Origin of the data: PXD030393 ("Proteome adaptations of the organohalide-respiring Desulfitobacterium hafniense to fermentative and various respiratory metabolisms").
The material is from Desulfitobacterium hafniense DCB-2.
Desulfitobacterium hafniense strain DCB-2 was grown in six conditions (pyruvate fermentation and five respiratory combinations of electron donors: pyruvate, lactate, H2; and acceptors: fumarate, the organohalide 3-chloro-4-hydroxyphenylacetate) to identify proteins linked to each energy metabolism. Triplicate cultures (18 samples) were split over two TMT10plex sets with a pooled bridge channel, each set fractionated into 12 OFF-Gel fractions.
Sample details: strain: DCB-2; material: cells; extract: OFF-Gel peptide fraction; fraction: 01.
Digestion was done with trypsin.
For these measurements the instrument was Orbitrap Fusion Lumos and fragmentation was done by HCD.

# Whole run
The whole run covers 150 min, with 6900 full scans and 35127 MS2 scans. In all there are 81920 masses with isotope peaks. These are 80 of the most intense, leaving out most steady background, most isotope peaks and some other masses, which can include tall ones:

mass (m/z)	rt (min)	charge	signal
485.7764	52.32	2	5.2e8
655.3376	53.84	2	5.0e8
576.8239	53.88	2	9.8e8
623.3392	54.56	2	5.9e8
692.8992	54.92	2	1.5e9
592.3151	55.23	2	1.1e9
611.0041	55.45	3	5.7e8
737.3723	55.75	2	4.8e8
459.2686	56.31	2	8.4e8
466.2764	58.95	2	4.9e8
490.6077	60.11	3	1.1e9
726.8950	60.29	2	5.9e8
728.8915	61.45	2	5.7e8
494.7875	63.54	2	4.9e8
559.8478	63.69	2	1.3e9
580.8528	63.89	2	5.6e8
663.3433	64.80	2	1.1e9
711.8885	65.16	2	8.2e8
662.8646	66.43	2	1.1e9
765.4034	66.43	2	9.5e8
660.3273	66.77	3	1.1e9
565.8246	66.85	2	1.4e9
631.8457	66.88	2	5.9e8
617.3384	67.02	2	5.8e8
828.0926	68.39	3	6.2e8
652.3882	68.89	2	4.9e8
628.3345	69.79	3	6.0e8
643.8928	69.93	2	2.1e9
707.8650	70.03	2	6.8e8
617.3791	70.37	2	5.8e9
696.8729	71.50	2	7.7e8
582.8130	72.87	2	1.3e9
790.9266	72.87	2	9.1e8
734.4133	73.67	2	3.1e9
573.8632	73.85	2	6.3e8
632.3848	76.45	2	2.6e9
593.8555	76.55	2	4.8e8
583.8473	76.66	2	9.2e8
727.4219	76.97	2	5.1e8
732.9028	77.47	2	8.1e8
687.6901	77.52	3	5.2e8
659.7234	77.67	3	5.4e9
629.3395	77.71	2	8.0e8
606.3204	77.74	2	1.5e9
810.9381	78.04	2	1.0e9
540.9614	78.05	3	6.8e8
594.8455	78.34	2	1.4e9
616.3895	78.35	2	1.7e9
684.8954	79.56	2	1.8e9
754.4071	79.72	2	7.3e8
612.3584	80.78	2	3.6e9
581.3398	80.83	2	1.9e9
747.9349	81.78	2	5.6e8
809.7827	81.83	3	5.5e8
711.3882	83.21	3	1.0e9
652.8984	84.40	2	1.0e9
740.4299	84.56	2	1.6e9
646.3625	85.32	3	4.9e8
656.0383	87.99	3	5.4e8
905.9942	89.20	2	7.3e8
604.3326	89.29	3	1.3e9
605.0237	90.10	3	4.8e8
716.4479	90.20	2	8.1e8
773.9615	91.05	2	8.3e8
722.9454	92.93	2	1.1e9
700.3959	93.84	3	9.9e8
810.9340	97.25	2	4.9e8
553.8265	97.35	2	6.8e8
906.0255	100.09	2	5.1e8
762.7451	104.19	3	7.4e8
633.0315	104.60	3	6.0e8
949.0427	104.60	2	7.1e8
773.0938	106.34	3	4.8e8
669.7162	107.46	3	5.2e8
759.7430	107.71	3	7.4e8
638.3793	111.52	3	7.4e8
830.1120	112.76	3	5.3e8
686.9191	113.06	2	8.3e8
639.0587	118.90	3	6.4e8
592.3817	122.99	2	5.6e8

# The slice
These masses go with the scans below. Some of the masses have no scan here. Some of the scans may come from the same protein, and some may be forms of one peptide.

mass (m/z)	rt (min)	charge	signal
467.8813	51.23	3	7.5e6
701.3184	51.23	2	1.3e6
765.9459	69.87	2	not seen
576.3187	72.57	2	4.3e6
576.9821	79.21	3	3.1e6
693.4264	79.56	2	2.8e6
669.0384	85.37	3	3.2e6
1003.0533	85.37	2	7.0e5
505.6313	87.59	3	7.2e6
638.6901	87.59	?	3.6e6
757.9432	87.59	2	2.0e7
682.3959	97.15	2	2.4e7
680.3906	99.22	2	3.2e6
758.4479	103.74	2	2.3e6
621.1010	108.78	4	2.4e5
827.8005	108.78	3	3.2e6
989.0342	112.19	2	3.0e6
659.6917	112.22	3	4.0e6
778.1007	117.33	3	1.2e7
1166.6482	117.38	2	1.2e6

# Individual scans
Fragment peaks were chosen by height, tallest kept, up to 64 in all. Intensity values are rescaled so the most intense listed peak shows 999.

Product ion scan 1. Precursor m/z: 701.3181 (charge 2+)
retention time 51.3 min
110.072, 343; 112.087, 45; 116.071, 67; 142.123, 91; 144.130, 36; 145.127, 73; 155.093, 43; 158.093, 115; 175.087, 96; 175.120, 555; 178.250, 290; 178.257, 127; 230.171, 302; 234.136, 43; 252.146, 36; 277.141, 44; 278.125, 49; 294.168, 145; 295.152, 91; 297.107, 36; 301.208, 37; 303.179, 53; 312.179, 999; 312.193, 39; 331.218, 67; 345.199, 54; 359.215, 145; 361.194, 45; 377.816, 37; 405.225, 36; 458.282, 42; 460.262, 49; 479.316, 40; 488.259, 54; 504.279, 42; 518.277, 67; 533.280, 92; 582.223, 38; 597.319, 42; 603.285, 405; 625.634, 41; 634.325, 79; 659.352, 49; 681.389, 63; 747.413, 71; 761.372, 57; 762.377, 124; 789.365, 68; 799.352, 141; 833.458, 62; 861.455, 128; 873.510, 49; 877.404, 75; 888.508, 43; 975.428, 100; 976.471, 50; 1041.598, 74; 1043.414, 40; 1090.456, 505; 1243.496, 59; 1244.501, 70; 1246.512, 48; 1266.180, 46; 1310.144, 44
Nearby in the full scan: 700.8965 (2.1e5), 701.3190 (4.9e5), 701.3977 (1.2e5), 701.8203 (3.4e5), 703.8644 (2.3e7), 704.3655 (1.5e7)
Fragment annotation:
110.07	H immonium
112.09	R-NH3 immonium
158.09	y1-NH3
175.12	y1
230.17	tag ion
294.17	y2-H2O
295.15	y2-NH3
312.18	y2
331.22	a1
359.22	b1
460.26	a2
488.26	b2
603.29	b3
761.37	a4
789.37	b4
799.35	y6
975.43	b6
1043.41	y8
1090.46	b7
Likeliest peptide: (tmt)-EEDWGEDHR (99%)

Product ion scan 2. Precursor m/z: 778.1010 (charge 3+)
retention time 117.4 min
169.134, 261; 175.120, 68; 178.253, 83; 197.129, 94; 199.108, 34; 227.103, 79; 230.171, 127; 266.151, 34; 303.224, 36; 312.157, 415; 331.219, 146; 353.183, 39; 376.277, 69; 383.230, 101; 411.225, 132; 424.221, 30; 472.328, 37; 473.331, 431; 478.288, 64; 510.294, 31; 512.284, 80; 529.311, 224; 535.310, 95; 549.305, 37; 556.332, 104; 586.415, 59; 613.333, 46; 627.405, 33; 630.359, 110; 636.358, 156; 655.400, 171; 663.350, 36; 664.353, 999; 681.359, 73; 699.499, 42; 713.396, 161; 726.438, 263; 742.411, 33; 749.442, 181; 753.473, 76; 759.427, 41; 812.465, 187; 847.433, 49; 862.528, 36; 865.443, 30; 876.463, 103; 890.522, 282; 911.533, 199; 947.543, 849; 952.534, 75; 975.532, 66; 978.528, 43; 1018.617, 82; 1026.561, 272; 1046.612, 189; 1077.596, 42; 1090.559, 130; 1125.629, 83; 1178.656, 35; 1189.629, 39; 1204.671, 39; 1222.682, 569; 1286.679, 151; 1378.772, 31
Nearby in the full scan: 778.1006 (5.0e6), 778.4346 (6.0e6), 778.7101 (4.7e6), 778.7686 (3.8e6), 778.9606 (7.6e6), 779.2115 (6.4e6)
Fragment annotation:
169.13	internal-VP-CO
175.12	y1
197.13	internal-VP
199.11	internal-TP
230.17	tag ion
303.22	a1
312.16	internal-PVD
331.22	b1
411.23	internal-VPVD
478.29	b2
510.29	internal-PVDVV
512.28	y5-NH3
529.31	y5
535.31	b3
613.33	y6-NH3
630.36	y6
636.36	a4
664.35	b4
713.40	y7-CH4SO
759.43	b5-H2O
812.47	y8-CH4SO
862.53	a6
876.46	y8
890.52	b6
911.53	y9-CH4SO
947.54	b7
975.53	y9
1018.62	a8
1026.56	y10-CH4SO
1046.61	b8
1090.56	y10
1125.63	y11-CH4SO
1189.63	y11
1222.68	y12-CH4SO
1286.68	y12
1378.77	y14-CH4SO
Likeliest peptide: (tmt)-TFGEIIGVPVDVVM(ox)TPSGLR (99%)
Looks chimeric with: (tmt)-TPGAVAPEVNGLPPASITNPSLVIIPK(tmt) (4+), giving y1 376.28, y2 473.33, b4 556.33, y3 586.42, b5 655.40, y4 699.50, b6 726.44, b8 952.53

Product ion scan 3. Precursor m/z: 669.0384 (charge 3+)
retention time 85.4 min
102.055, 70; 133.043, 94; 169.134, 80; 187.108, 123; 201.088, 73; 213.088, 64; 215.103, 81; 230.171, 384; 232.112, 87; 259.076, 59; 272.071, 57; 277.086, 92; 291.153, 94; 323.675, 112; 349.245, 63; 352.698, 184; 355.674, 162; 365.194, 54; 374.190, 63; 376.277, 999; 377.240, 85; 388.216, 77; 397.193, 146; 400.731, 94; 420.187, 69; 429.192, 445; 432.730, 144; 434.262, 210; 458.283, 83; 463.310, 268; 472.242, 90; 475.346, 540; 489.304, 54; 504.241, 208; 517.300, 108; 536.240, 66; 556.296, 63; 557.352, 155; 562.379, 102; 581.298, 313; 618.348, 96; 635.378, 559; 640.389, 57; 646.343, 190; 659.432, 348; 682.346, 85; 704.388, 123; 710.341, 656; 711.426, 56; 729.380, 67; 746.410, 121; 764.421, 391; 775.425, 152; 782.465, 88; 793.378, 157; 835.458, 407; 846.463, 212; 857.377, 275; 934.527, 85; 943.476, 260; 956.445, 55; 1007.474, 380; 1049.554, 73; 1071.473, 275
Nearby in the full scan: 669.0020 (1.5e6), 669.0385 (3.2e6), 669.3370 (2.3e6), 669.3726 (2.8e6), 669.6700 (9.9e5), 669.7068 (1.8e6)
Fragment annotation:
102.06	E immonium
230.17	tag ion
376.28	y1
458.28	b2
463.31	y2
557.35	b3
562.38	y3
640.39	b4-CH4SO
659.43	y4
704.39	b4
711.43	b5-CH4SO
775.43	b5
782.47	b6-CH4SO
846.46	b6
Likeliest peptide: (tmt)-VEVM(ox)AAIEEEPVSK(tmt) (99%)
Looks chimeric with: (tmt)-FGM(ox)EM(ox)VDVAEC(cam)VK(tmt) (3+), giving b2 434.26, y2 475.35, b3 581.30, y3 635.38, b4 710.34, y4 764.42, y5 835.46, b5 857.38, y6 934.53, b6 956.45, y7 1049.55, b7 1071.47

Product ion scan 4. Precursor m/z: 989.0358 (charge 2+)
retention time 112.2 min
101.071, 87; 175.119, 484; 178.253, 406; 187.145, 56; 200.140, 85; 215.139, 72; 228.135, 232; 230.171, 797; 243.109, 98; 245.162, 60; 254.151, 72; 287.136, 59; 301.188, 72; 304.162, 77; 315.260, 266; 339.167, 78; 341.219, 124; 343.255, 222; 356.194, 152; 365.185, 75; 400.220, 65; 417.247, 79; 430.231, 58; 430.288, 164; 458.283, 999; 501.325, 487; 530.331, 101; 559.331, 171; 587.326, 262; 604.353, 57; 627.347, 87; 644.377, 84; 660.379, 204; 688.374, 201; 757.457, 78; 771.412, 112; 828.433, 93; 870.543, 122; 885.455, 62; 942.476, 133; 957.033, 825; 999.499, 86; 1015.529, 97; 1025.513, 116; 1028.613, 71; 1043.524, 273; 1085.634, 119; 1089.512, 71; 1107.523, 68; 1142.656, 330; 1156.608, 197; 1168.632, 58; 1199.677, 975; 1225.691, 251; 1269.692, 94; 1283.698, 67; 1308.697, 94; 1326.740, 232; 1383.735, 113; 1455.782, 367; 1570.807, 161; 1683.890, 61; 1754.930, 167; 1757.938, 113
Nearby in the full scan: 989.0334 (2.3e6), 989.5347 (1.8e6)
Fragment annotation:
175.12	y1
230.17	tag ion
287.14	y2-NH3
304.16	y2
315.26	a1
341.22	internal-ILN
343.26	b1
400.22	y3-NH3
417.25	y3
430.29	a2
458.28	b2
530.33	y4
559.33	a3
587.33	b3
627.35	y5-NH3
644.38	y5
660.38	a4
688.37	b4
757.46	y6
771.41	b5-CH4SO
828.43	b6-CH4SO
870.54	y7
885.46	b7-CH4SO
942.48	b8-CH4SO
957.03	p-CH4SO²⁺
1028.61	y9
1043.52	b9-CH4SO
1085.63	y10
1089.51	b9-H2O
1107.52	b9
1142.66	y11
1156.61	b10-CH4SO
1225.69	y12-CH4SO
1269.69	b11-CH4SO
1326.74	y13-CH4SO
1383.74	b12-CH4SO
1455.78	y14-CH4SO
1570.81	y15-CH4SO
Likeliest peptide: (tmt)-LDETM(ox)GGGTILNLLER (99%)

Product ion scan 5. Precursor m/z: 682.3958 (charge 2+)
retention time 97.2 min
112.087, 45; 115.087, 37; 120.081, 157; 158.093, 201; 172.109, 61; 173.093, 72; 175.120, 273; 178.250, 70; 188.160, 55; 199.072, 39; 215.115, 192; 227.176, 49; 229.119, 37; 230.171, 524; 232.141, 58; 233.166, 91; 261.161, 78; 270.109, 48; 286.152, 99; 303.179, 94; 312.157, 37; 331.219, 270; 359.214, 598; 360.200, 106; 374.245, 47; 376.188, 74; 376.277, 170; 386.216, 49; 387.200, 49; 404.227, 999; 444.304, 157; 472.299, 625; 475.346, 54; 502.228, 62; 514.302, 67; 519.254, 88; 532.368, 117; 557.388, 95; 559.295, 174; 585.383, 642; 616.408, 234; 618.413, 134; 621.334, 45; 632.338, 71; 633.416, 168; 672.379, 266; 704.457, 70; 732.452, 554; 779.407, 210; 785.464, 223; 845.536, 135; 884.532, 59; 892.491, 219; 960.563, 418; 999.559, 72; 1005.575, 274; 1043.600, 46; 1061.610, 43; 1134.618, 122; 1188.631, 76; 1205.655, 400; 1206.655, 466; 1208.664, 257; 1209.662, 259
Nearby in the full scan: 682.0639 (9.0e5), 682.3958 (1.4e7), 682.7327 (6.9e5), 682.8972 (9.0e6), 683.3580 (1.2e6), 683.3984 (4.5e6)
Fragment annotation:
112.09	R-NH3 immonium
120.08	F immonium
158.09	y1-NH3
173.09	internal-TA
175.12	y1
215.12	y2-NH3
227.18	internal-LI
229.12	internal-ID
230.17	tag ion
232.14	y2
233.17	internal-IF-CO
261.16	internal-IF
286.15	y3-NH3
303.18	y3
331.22	a1
359.21	b1
374.25	internal-LIF
376.19	internal-FID
386.22	y4-H2O
387.20	y4-NH3
404.23	y4
444.30	a2
472.30	b2
502.23	y5-NH3
519.25	y5
557.39	a3
585.38	b3
632.34	y6
704.46	a4
732.45	b4
779.41	y7
845.54	b5
892.49	y8
960.56	b6
1005.58	y9
1043.60	b7-H2O
1061.61	b7
Likeliest peptide: (tmt)-ELIFIDTAGR (99%)
Looks chimeric with: (tmt)-AEEILVDANGAVTGVK(tmt) (3+), giving y1 376.28, y2 475.35, y3 532.37, b3 559.30, y4 633.42, b4 672.38, b5 785.46, b6 884.53, b7 999.56

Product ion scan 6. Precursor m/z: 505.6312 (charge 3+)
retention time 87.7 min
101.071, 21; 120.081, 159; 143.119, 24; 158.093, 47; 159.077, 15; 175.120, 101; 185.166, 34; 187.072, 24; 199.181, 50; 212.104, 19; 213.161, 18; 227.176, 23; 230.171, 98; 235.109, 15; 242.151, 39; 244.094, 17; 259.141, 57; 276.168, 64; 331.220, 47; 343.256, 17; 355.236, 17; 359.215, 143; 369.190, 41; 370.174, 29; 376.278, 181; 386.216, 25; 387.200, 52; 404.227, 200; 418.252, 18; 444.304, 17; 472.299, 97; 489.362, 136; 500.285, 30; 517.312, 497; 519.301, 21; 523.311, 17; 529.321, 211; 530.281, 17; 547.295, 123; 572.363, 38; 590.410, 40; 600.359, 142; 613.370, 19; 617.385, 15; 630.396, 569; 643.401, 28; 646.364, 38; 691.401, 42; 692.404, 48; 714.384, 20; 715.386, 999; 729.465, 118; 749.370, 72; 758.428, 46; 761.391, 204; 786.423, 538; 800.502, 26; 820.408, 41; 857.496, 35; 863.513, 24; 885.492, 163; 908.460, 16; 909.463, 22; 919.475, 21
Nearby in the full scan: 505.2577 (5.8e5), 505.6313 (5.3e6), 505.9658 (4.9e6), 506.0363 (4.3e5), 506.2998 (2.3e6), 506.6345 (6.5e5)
Fragment annotation:
101.07	Q immonium
158.09	y1-NH3
159.08	internal-AD-CO
175.12	y1
185.17	internal-VI-CO
187.07	internal-AD
199.18	internal-IL-CO
213.16	internal-VI
227.18	internal-IL
230.17	tag ion
242.15	internal-LQ
244.09	internal-GAD
259.14	y2-NH3
276.17	y2
331.22	a1
355.24	internal-ILQ
359.22	b1
386.22	y3-H2O
387.20	y3-NH3
404.23	y3
444.30	a2
472.30	b2
500.29	y4-NH3
517.31	y4
529.32	b3
572.36	a4
600.36	b4
613.37	y5-NH3
630.40	y5
715.39	b5
729.47	y6
758.43	a6
786.42	b6
800.50	y7
857.50	a7
885.49	b7
Likeliest peptide: (tmt)-ELGADAVILQTR (99%)

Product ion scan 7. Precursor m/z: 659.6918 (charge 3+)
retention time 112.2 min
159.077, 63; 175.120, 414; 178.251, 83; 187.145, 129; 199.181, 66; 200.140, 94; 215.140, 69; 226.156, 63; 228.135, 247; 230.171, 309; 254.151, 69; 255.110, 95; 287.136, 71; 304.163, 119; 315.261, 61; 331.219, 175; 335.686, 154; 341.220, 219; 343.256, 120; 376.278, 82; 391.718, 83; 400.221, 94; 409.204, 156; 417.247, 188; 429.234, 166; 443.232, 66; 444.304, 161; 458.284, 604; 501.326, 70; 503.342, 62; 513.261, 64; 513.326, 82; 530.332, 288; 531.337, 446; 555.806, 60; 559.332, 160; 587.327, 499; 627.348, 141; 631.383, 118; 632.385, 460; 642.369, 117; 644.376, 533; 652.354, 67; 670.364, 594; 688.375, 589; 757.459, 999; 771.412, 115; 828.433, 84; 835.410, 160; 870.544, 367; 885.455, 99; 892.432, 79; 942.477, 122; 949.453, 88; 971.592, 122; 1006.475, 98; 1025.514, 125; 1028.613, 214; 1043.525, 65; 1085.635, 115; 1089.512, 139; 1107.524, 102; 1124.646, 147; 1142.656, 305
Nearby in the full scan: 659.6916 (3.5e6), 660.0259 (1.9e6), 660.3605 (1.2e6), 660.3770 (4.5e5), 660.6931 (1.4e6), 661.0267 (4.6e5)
The same neutral mass as scan 4, at another charge and at about the same time. The peaks in common include scan 4's y3, y4, y5, y6, y7, y9, y10 and y11.
Fragment annotation:
159.08	internal-GT
175.12	y1
187.15	internal-TI-CO
200.14	internal-LN-CO
215.14	internal-TI
228.14	internal-LN
230.17	tag ion
287.14	y2-NH3
304.16	y2
315.26	a1
341.22	internal-ILN
343.26	b1
400.22	y3-NH3
417.25	y3
458.28	b2
530.33	y4
559.33	a3
587.33	b3
627.35	y5-NH3
644.38	y5
670.36	b4-H2O
688.38	b4
757.46	y6
771.41	b5-CH4SO
828.43	b6-CH4SO
835.41	b5
870.54	y7
885.46	b7-CH4SO
892.43	b6
942.48	b8-CH4SO
949.45	b7
971.59	y8
1006.48	b8
1028.61	y9
1043.53	b9-CH4SO
1085.64	y10
1089.51	b9-H2O
1107.52	b9
1124.65	y11-H2O
1142.66	y11
Likeliest peptide: (tmt)-LDETM(ox)GGGTILNLLER (99%)

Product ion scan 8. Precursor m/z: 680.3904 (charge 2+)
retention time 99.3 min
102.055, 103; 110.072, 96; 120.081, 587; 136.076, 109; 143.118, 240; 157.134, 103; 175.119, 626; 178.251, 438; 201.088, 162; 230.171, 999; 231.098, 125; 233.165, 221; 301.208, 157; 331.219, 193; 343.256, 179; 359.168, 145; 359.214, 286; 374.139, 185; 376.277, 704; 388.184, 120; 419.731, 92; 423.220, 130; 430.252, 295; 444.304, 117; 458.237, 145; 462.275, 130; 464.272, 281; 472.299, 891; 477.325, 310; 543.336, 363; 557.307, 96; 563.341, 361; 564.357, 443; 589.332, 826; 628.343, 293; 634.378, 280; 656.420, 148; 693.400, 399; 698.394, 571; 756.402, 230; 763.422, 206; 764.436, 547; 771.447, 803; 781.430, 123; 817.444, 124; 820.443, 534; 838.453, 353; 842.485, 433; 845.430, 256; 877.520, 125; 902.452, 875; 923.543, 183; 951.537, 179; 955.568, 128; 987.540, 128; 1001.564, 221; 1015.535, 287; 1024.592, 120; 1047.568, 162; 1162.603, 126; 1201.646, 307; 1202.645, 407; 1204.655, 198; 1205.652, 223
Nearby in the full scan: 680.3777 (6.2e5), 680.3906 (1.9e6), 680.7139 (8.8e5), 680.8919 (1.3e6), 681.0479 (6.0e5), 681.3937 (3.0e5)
Fragment annotation:
102.06	E immonium
175.12	y1
230.17	tag ion
331.22	a1
359.21	b1
388.18	y3-NH3
430.25	b2
543.34	b3
589.33	y5
656.42	b4
771.45	b5
817.44	y7
842.49	b6
955.57	b7
1001.56	y9
Likeliest peptide: (tmt)-EALLDALTER (99%)

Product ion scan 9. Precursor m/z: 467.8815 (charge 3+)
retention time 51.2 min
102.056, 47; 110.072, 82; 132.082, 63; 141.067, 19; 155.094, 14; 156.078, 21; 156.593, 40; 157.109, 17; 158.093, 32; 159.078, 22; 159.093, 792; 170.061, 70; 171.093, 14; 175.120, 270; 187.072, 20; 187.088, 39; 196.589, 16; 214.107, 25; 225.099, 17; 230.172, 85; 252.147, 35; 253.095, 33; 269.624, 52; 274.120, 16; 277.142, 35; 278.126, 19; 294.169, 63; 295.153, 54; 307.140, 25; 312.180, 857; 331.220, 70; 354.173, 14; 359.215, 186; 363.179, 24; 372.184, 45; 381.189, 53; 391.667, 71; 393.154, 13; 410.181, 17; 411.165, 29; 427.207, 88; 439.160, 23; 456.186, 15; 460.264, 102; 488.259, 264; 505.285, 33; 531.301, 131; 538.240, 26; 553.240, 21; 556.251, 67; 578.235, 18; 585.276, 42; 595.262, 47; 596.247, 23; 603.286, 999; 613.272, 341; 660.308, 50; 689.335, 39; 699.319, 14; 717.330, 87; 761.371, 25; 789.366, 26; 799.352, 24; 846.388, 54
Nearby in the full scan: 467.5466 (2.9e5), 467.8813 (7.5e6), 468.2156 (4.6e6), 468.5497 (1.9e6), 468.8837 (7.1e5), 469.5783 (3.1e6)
Same neutral mass as scan 1, in a different charge state and at about the same time. Shared peaks include scan 1's b1, b2, b3, b4, y1, y2 and y6.
Fragment annotation:
102.06	E immonium
110.07	H immonium
156.59	y2²⁺
157.11	y1-H2O
158.09	y1-NH3
159.08	internal-GE-CO
159.09	W immonium
175.12	y1
187.07	internal-GE
214.11	y3²⁺
225.10	internal-DH-CO
230.17	tag ion
253.10	internal-DH
269.62	y4-H2O²⁺
294.17	y2-H2O
295.15	y2-NH3
307.14	y5²⁺
312.18	y2
331.22	a1
359.22	b1
391.67	y6-NH3²⁺
410.18	y3-NH3
427.21	y3
439.16	internal-GEDH
460.26	a2
488.26	b2
538.24	y4-H2O
556.25	y4
585.28	b3-H2O
595.26	y5-H2O
596.25	y5-NH3
603.29	b3
613.27	y5
761.37	a4
789.37	b4
799.35	y6
846.39	b5
Likeliest peptide: (tmt)-EEDWGEDHR (99%)

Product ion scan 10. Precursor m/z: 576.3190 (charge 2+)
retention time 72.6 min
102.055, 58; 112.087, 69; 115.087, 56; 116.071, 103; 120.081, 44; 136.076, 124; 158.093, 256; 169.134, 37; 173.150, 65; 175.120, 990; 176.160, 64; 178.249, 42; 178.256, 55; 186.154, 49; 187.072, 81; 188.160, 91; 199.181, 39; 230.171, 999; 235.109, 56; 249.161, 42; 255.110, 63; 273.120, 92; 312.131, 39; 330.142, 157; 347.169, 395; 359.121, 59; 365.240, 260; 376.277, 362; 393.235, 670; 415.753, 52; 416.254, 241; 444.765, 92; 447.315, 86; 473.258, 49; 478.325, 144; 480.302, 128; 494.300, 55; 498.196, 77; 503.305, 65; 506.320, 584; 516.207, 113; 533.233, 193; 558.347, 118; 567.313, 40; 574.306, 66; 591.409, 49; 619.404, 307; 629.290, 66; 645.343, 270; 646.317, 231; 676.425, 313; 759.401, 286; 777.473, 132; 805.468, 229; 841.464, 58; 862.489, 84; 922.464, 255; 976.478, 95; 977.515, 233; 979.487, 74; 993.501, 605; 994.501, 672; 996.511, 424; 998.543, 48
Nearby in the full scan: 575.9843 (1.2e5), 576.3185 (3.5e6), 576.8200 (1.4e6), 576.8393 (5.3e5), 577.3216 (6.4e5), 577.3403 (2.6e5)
Fragment annotation:
102.06	E immonium
112.09	R-NH3 immonium
136.08	Y immonium
158.09	y1-NH3
175.12	y1
187.07	internal-GE
230.17	tag ion
273.12	y2-NH3
330.14	y3-NH3
347.17	y3
359.12	internal-GEGD
365.24	a1
393.24	b1
478.33	a2
506.32	b2
516.21	y5-NH3
533.23	y5
567.31	p-H2O²⁺
591.41	a3
619.40	b3
629.29	y6-NH3
646.32	y6
676.43	b4
759.40	y7
777.47	a5
805.47	b5
862.49	b6
977.52	b7
Likeliest peptide: (tmt)-YILGEGDR (99%)

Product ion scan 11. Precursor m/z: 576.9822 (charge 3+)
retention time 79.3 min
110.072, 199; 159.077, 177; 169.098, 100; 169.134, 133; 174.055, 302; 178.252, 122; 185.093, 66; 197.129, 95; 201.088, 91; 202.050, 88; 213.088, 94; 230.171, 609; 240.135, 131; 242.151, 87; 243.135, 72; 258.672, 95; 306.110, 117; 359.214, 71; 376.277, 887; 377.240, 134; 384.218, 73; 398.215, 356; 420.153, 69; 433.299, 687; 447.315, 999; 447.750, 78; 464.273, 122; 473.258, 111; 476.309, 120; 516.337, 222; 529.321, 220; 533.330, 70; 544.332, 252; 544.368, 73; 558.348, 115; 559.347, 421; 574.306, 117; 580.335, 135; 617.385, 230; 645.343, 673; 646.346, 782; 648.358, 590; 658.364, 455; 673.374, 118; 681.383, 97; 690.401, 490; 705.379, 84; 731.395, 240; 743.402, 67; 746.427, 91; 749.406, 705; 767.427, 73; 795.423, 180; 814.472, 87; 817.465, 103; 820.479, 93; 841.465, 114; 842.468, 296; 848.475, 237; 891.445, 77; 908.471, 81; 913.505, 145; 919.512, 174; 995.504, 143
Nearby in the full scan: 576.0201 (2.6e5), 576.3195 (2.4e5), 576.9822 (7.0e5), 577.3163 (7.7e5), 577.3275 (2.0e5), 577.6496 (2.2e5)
Fragment annotation:
230.17	tag ion
376.28	y1
377.24	b1
433.30	y2
476.31	b2
516.34	y3-CH4SO
533.33	b3
580.34	y3
617.39	y4-CH4SO
648.36	b4
681.38	y4
731.40	b5-H2O
746.43	y5-CH4SO
749.41	b5
817.47	y6-CH4SO
820.48	a6
848.48	b6
919.51	b7
Likeliest peptide: (tmt)-FVGDTVAETM(ox)GK(tmt) (99%)

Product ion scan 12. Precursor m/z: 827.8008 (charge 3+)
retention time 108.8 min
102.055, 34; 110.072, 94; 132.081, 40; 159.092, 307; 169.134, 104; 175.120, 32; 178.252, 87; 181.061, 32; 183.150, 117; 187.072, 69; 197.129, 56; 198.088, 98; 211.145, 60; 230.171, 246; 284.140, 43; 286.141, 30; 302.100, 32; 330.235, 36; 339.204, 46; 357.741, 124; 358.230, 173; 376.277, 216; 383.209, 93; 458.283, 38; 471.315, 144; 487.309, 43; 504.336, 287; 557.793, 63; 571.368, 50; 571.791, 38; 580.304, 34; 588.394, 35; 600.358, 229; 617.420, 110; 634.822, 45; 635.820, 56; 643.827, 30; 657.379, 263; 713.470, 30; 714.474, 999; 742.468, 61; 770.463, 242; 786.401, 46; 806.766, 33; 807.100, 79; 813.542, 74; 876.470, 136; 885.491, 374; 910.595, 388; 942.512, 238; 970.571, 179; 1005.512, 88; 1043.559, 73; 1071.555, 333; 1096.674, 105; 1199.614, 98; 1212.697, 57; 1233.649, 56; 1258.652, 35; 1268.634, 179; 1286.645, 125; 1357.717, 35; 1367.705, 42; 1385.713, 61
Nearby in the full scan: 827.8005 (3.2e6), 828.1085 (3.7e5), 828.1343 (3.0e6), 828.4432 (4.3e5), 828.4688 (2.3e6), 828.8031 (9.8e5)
Fragment annotation:
102.06	E immonium
159.09	W immonium
169.13	internal-PV-CO
183.15	internal-PL-CO
187.07	internal-EG
197.13	internal-PV
211.15	internal-PL
230.17	tag ion
284.14	internal-WP
286.14	internal-GLD
302.10	internal-DGE
330.24	a1
339.20	internal-PLQ
357.74	y4²⁺
358.23	b1
376.28	y1
383.21	internal-VWP
471.32	b2
487.31	y2-NH3
504.34	y2
600.36	b3
617.42	y3
657.38	b4
714.47	y4
742.47	a5
770.46	b5
813.54	y5
885.49	b6
910.60	y6
942.51	b7
1043.56	a8
1071.56	b8
1096.67	y7
1199.61	b9
1258.65	a10
1268.63	b10-H2O
1286.65	b10
1357.72	a11
1367.71	b11-H2O
1385.71	b11
Likeliest peptide: (tmt)-QIEGLDGEQSVWPVPLQK(tmt) (99%)

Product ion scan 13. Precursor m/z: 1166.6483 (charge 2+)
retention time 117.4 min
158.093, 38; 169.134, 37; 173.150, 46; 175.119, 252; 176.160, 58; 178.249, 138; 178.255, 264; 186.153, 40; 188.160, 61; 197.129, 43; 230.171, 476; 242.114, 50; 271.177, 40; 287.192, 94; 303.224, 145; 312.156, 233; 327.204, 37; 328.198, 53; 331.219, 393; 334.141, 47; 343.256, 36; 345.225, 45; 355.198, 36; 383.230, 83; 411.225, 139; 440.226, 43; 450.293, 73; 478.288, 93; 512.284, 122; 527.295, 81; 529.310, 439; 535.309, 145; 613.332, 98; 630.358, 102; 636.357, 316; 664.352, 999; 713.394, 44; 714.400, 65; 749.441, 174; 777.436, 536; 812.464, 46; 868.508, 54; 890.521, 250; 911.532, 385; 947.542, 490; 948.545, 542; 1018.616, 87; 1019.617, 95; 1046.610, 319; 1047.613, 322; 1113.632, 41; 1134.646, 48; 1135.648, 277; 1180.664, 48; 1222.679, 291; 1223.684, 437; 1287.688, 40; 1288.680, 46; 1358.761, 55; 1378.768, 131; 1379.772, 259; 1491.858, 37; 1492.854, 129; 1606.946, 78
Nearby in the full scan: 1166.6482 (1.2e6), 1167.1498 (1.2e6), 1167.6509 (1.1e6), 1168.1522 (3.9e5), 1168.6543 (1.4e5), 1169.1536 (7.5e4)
Same neutral mass as scan 2, in a different charge state and at about the same time. Recurring here: scan 2's b3, b4, b6, b7, b8, y1, y5 and y6.
Fragment annotation:
158.09	y1-NH3
169.13	internal-VP-CO
175.12	y1
197.13	internal-VP
230.17	tag ion
242.11	internal-PSG
271.18	y2-NH3
303.22	a1
312.16	internal-PVD
328.20	y3-NH3
331.22	b1
334.14	internal-FGE
345.23	y3
355.20	internal-PSGL
411.23	internal-VPVD
450.29	a2
478.29	b2
512.28	y5-NH3
529.31	y5
535.31	b3
613.33	y6-NH3
630.36	y6
636.36	a4
664.35	b4
713.39	y7-CH4SO
749.44	a5
777.44	b5
812.46	y8-CH4SO
890.52	b6
911.53	y9-CH4SO
947.54	b7
948.55	b7 13C
1018.62	a8
1019.62	a8 13C
1046.61	b8
1047.61	b8 13C
1134.65	p-CH4SO²⁺
1222.68	y12-CH4SO
1223.68	y12-CH4SO 13C
1378.77	y14-CH4SO
1491.86	y15-CH4SO
Likeliest peptide: (tmt)-TFGEIIGVPVDVVM(ox)TPSGLR (99%)

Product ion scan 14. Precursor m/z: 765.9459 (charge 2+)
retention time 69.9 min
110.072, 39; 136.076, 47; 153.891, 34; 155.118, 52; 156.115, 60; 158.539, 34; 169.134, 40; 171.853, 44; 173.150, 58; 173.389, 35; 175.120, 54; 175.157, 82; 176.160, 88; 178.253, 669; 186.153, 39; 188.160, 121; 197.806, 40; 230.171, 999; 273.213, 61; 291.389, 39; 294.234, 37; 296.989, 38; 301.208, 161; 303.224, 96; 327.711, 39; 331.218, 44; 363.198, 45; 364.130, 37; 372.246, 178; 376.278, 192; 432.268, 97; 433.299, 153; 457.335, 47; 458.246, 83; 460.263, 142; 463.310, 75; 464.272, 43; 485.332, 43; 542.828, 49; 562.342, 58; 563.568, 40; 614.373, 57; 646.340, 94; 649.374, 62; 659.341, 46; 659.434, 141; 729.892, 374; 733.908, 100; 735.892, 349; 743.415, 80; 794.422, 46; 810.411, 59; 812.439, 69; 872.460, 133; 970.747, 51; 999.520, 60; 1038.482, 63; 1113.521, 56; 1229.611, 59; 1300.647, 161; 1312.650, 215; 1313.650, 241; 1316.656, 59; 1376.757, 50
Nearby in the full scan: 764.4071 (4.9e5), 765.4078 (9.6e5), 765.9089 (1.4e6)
Relative to scan 3, this peptide measures about 474.22 Da lighter. Shared peaks include that scan's y1, y2 and y4. Shifted by that mass: that scan's b5 to 301.21 (b1 here), b6 to 372.25 (b2 here).
Fragment annotation:
230.17	tag ion
273.21	a1
301.21	b1
372.25	b2
376.28	y1
457.34	a3
463.31	y2
485.33	b3
614.37	b4
659.43	y4
743.42	b5
872.46	b6
Likeliest peptide: (tmt)-AAIEEEPVSK(tmt) (99%)

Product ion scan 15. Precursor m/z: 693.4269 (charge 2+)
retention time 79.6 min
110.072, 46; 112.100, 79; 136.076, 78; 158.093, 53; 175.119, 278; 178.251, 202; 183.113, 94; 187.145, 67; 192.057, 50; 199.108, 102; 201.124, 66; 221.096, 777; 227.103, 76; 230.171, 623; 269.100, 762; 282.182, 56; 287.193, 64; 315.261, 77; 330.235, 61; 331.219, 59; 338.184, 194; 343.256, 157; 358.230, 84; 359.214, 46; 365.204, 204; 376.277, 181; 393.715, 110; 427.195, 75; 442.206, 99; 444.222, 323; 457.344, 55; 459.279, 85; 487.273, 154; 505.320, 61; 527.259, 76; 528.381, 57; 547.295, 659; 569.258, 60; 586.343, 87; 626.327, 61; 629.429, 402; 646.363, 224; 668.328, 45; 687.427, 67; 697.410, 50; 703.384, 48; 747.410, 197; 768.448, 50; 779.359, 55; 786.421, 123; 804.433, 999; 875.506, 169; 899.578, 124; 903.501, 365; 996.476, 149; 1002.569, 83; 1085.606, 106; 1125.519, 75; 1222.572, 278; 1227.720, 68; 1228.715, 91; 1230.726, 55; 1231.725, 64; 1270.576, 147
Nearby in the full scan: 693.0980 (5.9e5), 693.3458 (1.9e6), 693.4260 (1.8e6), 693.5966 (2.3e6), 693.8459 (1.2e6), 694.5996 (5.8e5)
Fragment annotation:
230.17	tag ion
287.19	b1
330.24	a2
358.23	b2
376.28	y1
459.28	a3
487.27	b3
505.32	y2
697.41	b5
768.45	b6
899.58	y6
Likeliest peptide: (tmt)-GAEPLALEK(tmt) (90%)

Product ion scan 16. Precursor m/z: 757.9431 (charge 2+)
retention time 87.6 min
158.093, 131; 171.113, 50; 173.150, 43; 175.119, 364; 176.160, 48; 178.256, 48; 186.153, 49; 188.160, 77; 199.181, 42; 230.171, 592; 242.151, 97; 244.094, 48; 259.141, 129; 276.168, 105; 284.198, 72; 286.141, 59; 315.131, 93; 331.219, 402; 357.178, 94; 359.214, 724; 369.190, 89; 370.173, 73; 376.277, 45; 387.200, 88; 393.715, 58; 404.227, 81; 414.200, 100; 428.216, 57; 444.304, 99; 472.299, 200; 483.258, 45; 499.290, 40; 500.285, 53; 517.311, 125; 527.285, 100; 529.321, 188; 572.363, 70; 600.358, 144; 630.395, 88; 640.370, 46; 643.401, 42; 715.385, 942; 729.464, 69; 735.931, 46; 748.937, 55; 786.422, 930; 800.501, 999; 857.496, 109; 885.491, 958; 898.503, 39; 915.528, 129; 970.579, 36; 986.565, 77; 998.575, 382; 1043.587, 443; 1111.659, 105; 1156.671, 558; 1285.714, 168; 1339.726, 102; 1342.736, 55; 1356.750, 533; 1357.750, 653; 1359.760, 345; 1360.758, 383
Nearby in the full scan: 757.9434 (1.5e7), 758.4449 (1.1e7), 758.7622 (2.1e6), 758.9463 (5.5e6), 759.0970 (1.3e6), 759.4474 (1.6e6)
Same neutral mass as scan 6, at another charge and at about the same time. The peaks in common include that scan's b7, y1, y2, y3, y4, y5, y6 and y7.
Fragment annotation:
158.09	y1-NH3
171.11	internal-LG
175.12	y1
230.17	tag ion
242.15	internal-LQ
244.09	internal-GAD
259.14	y2-NH3
276.17	y2
284.20	internal-AVI
286.14	internal-DAV
315.13	internal-GADA
331.22	a1
357.18	internal-LGAD
359.21	b1
387.20	y3-NH3
404.23	y3
444.30	a2
472.30	b2
500.29	y4-NH3
517.31	y4
529.32	b3
572.36	a4
600.36	b4
630.40	y5
715.39	b5
729.46	y6
748.94	p-H2O²⁺
786.42	b6
800.50	y7
857.50	a7
885.49	b7
898.50	y8-NH3
915.53	y8
970.58	a8
986.57	y9
998.58	b8
1043.59	y10
1111.66	b9
1156.67	y11
Likeliest peptide: (tmt)-ELGADAVILQTR (99%)

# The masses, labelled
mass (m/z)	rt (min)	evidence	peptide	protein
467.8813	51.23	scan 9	(tmt)-EEDWGEDHR	Flagellar biosynthesis protein FlhF (B8FTQ0)
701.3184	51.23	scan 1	(tmt)-EEDWGEDHR	Flagellar biosynthesis protein FlhF (B8FTQ0)
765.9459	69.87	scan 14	(tmt)-AAIEEEPVSK(tmt)	Flagellar biosynthesis protein FlhF (B8FTQ0)
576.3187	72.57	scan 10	(tmt)-YILGEGDR	Flagellar biosynthesis protein FlhF (B8FTQ0)
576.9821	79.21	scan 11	(tmt)-FVGDTVAETM(ox)GK(tmt)	Flagellar biosynthesis protein FlhF (B8FTQ0)
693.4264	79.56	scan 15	(tmt)-GAEPLALEK(tmt)	Flagellar biosynthesis protein FlhF (B8FTQ0)
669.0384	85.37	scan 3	(tmt)-VEVM(ox)AAIEEEPVSK(tmt)	Flagellar biosynthesis protein FlhF (B8FTQ0)
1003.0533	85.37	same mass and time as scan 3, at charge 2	(tmt)-VEVM(ox)AAIEEEPVSK(tmt)	Flagellar biosynthesis protein FlhF (B8FTQ0)
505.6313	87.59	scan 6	(tmt)-ELGADAVILQTR	Flagellar biosynthesis protein FlhF (B8FTQ0)
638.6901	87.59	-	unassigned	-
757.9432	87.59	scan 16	(tmt)-ELGADAVILQTR	Flagellar biosynthesis protein FlhF (B8FTQ0)
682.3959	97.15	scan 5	(tmt)-ELIFIDTAGR	Flagellar biosynthesis protein FlhF (B8FTQ0)
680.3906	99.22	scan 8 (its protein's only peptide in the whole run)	(tmt)-EALLDALTER	Nitrogen regulatory protein P-II (B8FQE3) (rests on one peptide)
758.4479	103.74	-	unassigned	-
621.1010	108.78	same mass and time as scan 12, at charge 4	(tmt)-QIEGLDGEQSVWPVPLQK(tmt)	Flagellar biosynthesis protein FlhF (B8FTQ0)
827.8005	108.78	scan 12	(tmt)-QIEGLDGEQSVWPVPLQK(tmt)	Flagellar biosynthesis protein FlhF (B8FTQ0)
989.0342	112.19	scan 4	(tmt)-LDETM(ox)GGGTILNLLER	Flagellar biosynthesis protein FlhF (B8FTQ0)
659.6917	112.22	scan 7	(tmt)-LDETM(ox)GGGTILNLLER	Flagellar biosynthesis protein FlhF (B8FTQ0)
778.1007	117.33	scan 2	(tmt)-TFGEIIGVPVDVVM(ox)TPSGLR	Flagellar biosynthesis protein FlhF (B8FTQ0)
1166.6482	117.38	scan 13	(tmt)-TFGEIIGVPVDVVM(ox)TPSGLR	Flagellar biosynthesis protein FlhF (B8FTQ0)

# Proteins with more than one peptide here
- Scans 1, 2, 3, 4, 5, 6, 7, 9, 10, 11, 12, 13, 14, 15 and 16: 11 peptides of Flagellar biosynthesis protein FlhF (Dhaf_4133, B8FTQ0). These scans cover residues 6-17, 21-32, 48-61, 95-103, 137-154, 182-190, 266-285, 295-304, 359-374 and 403-410 of its 412 residues.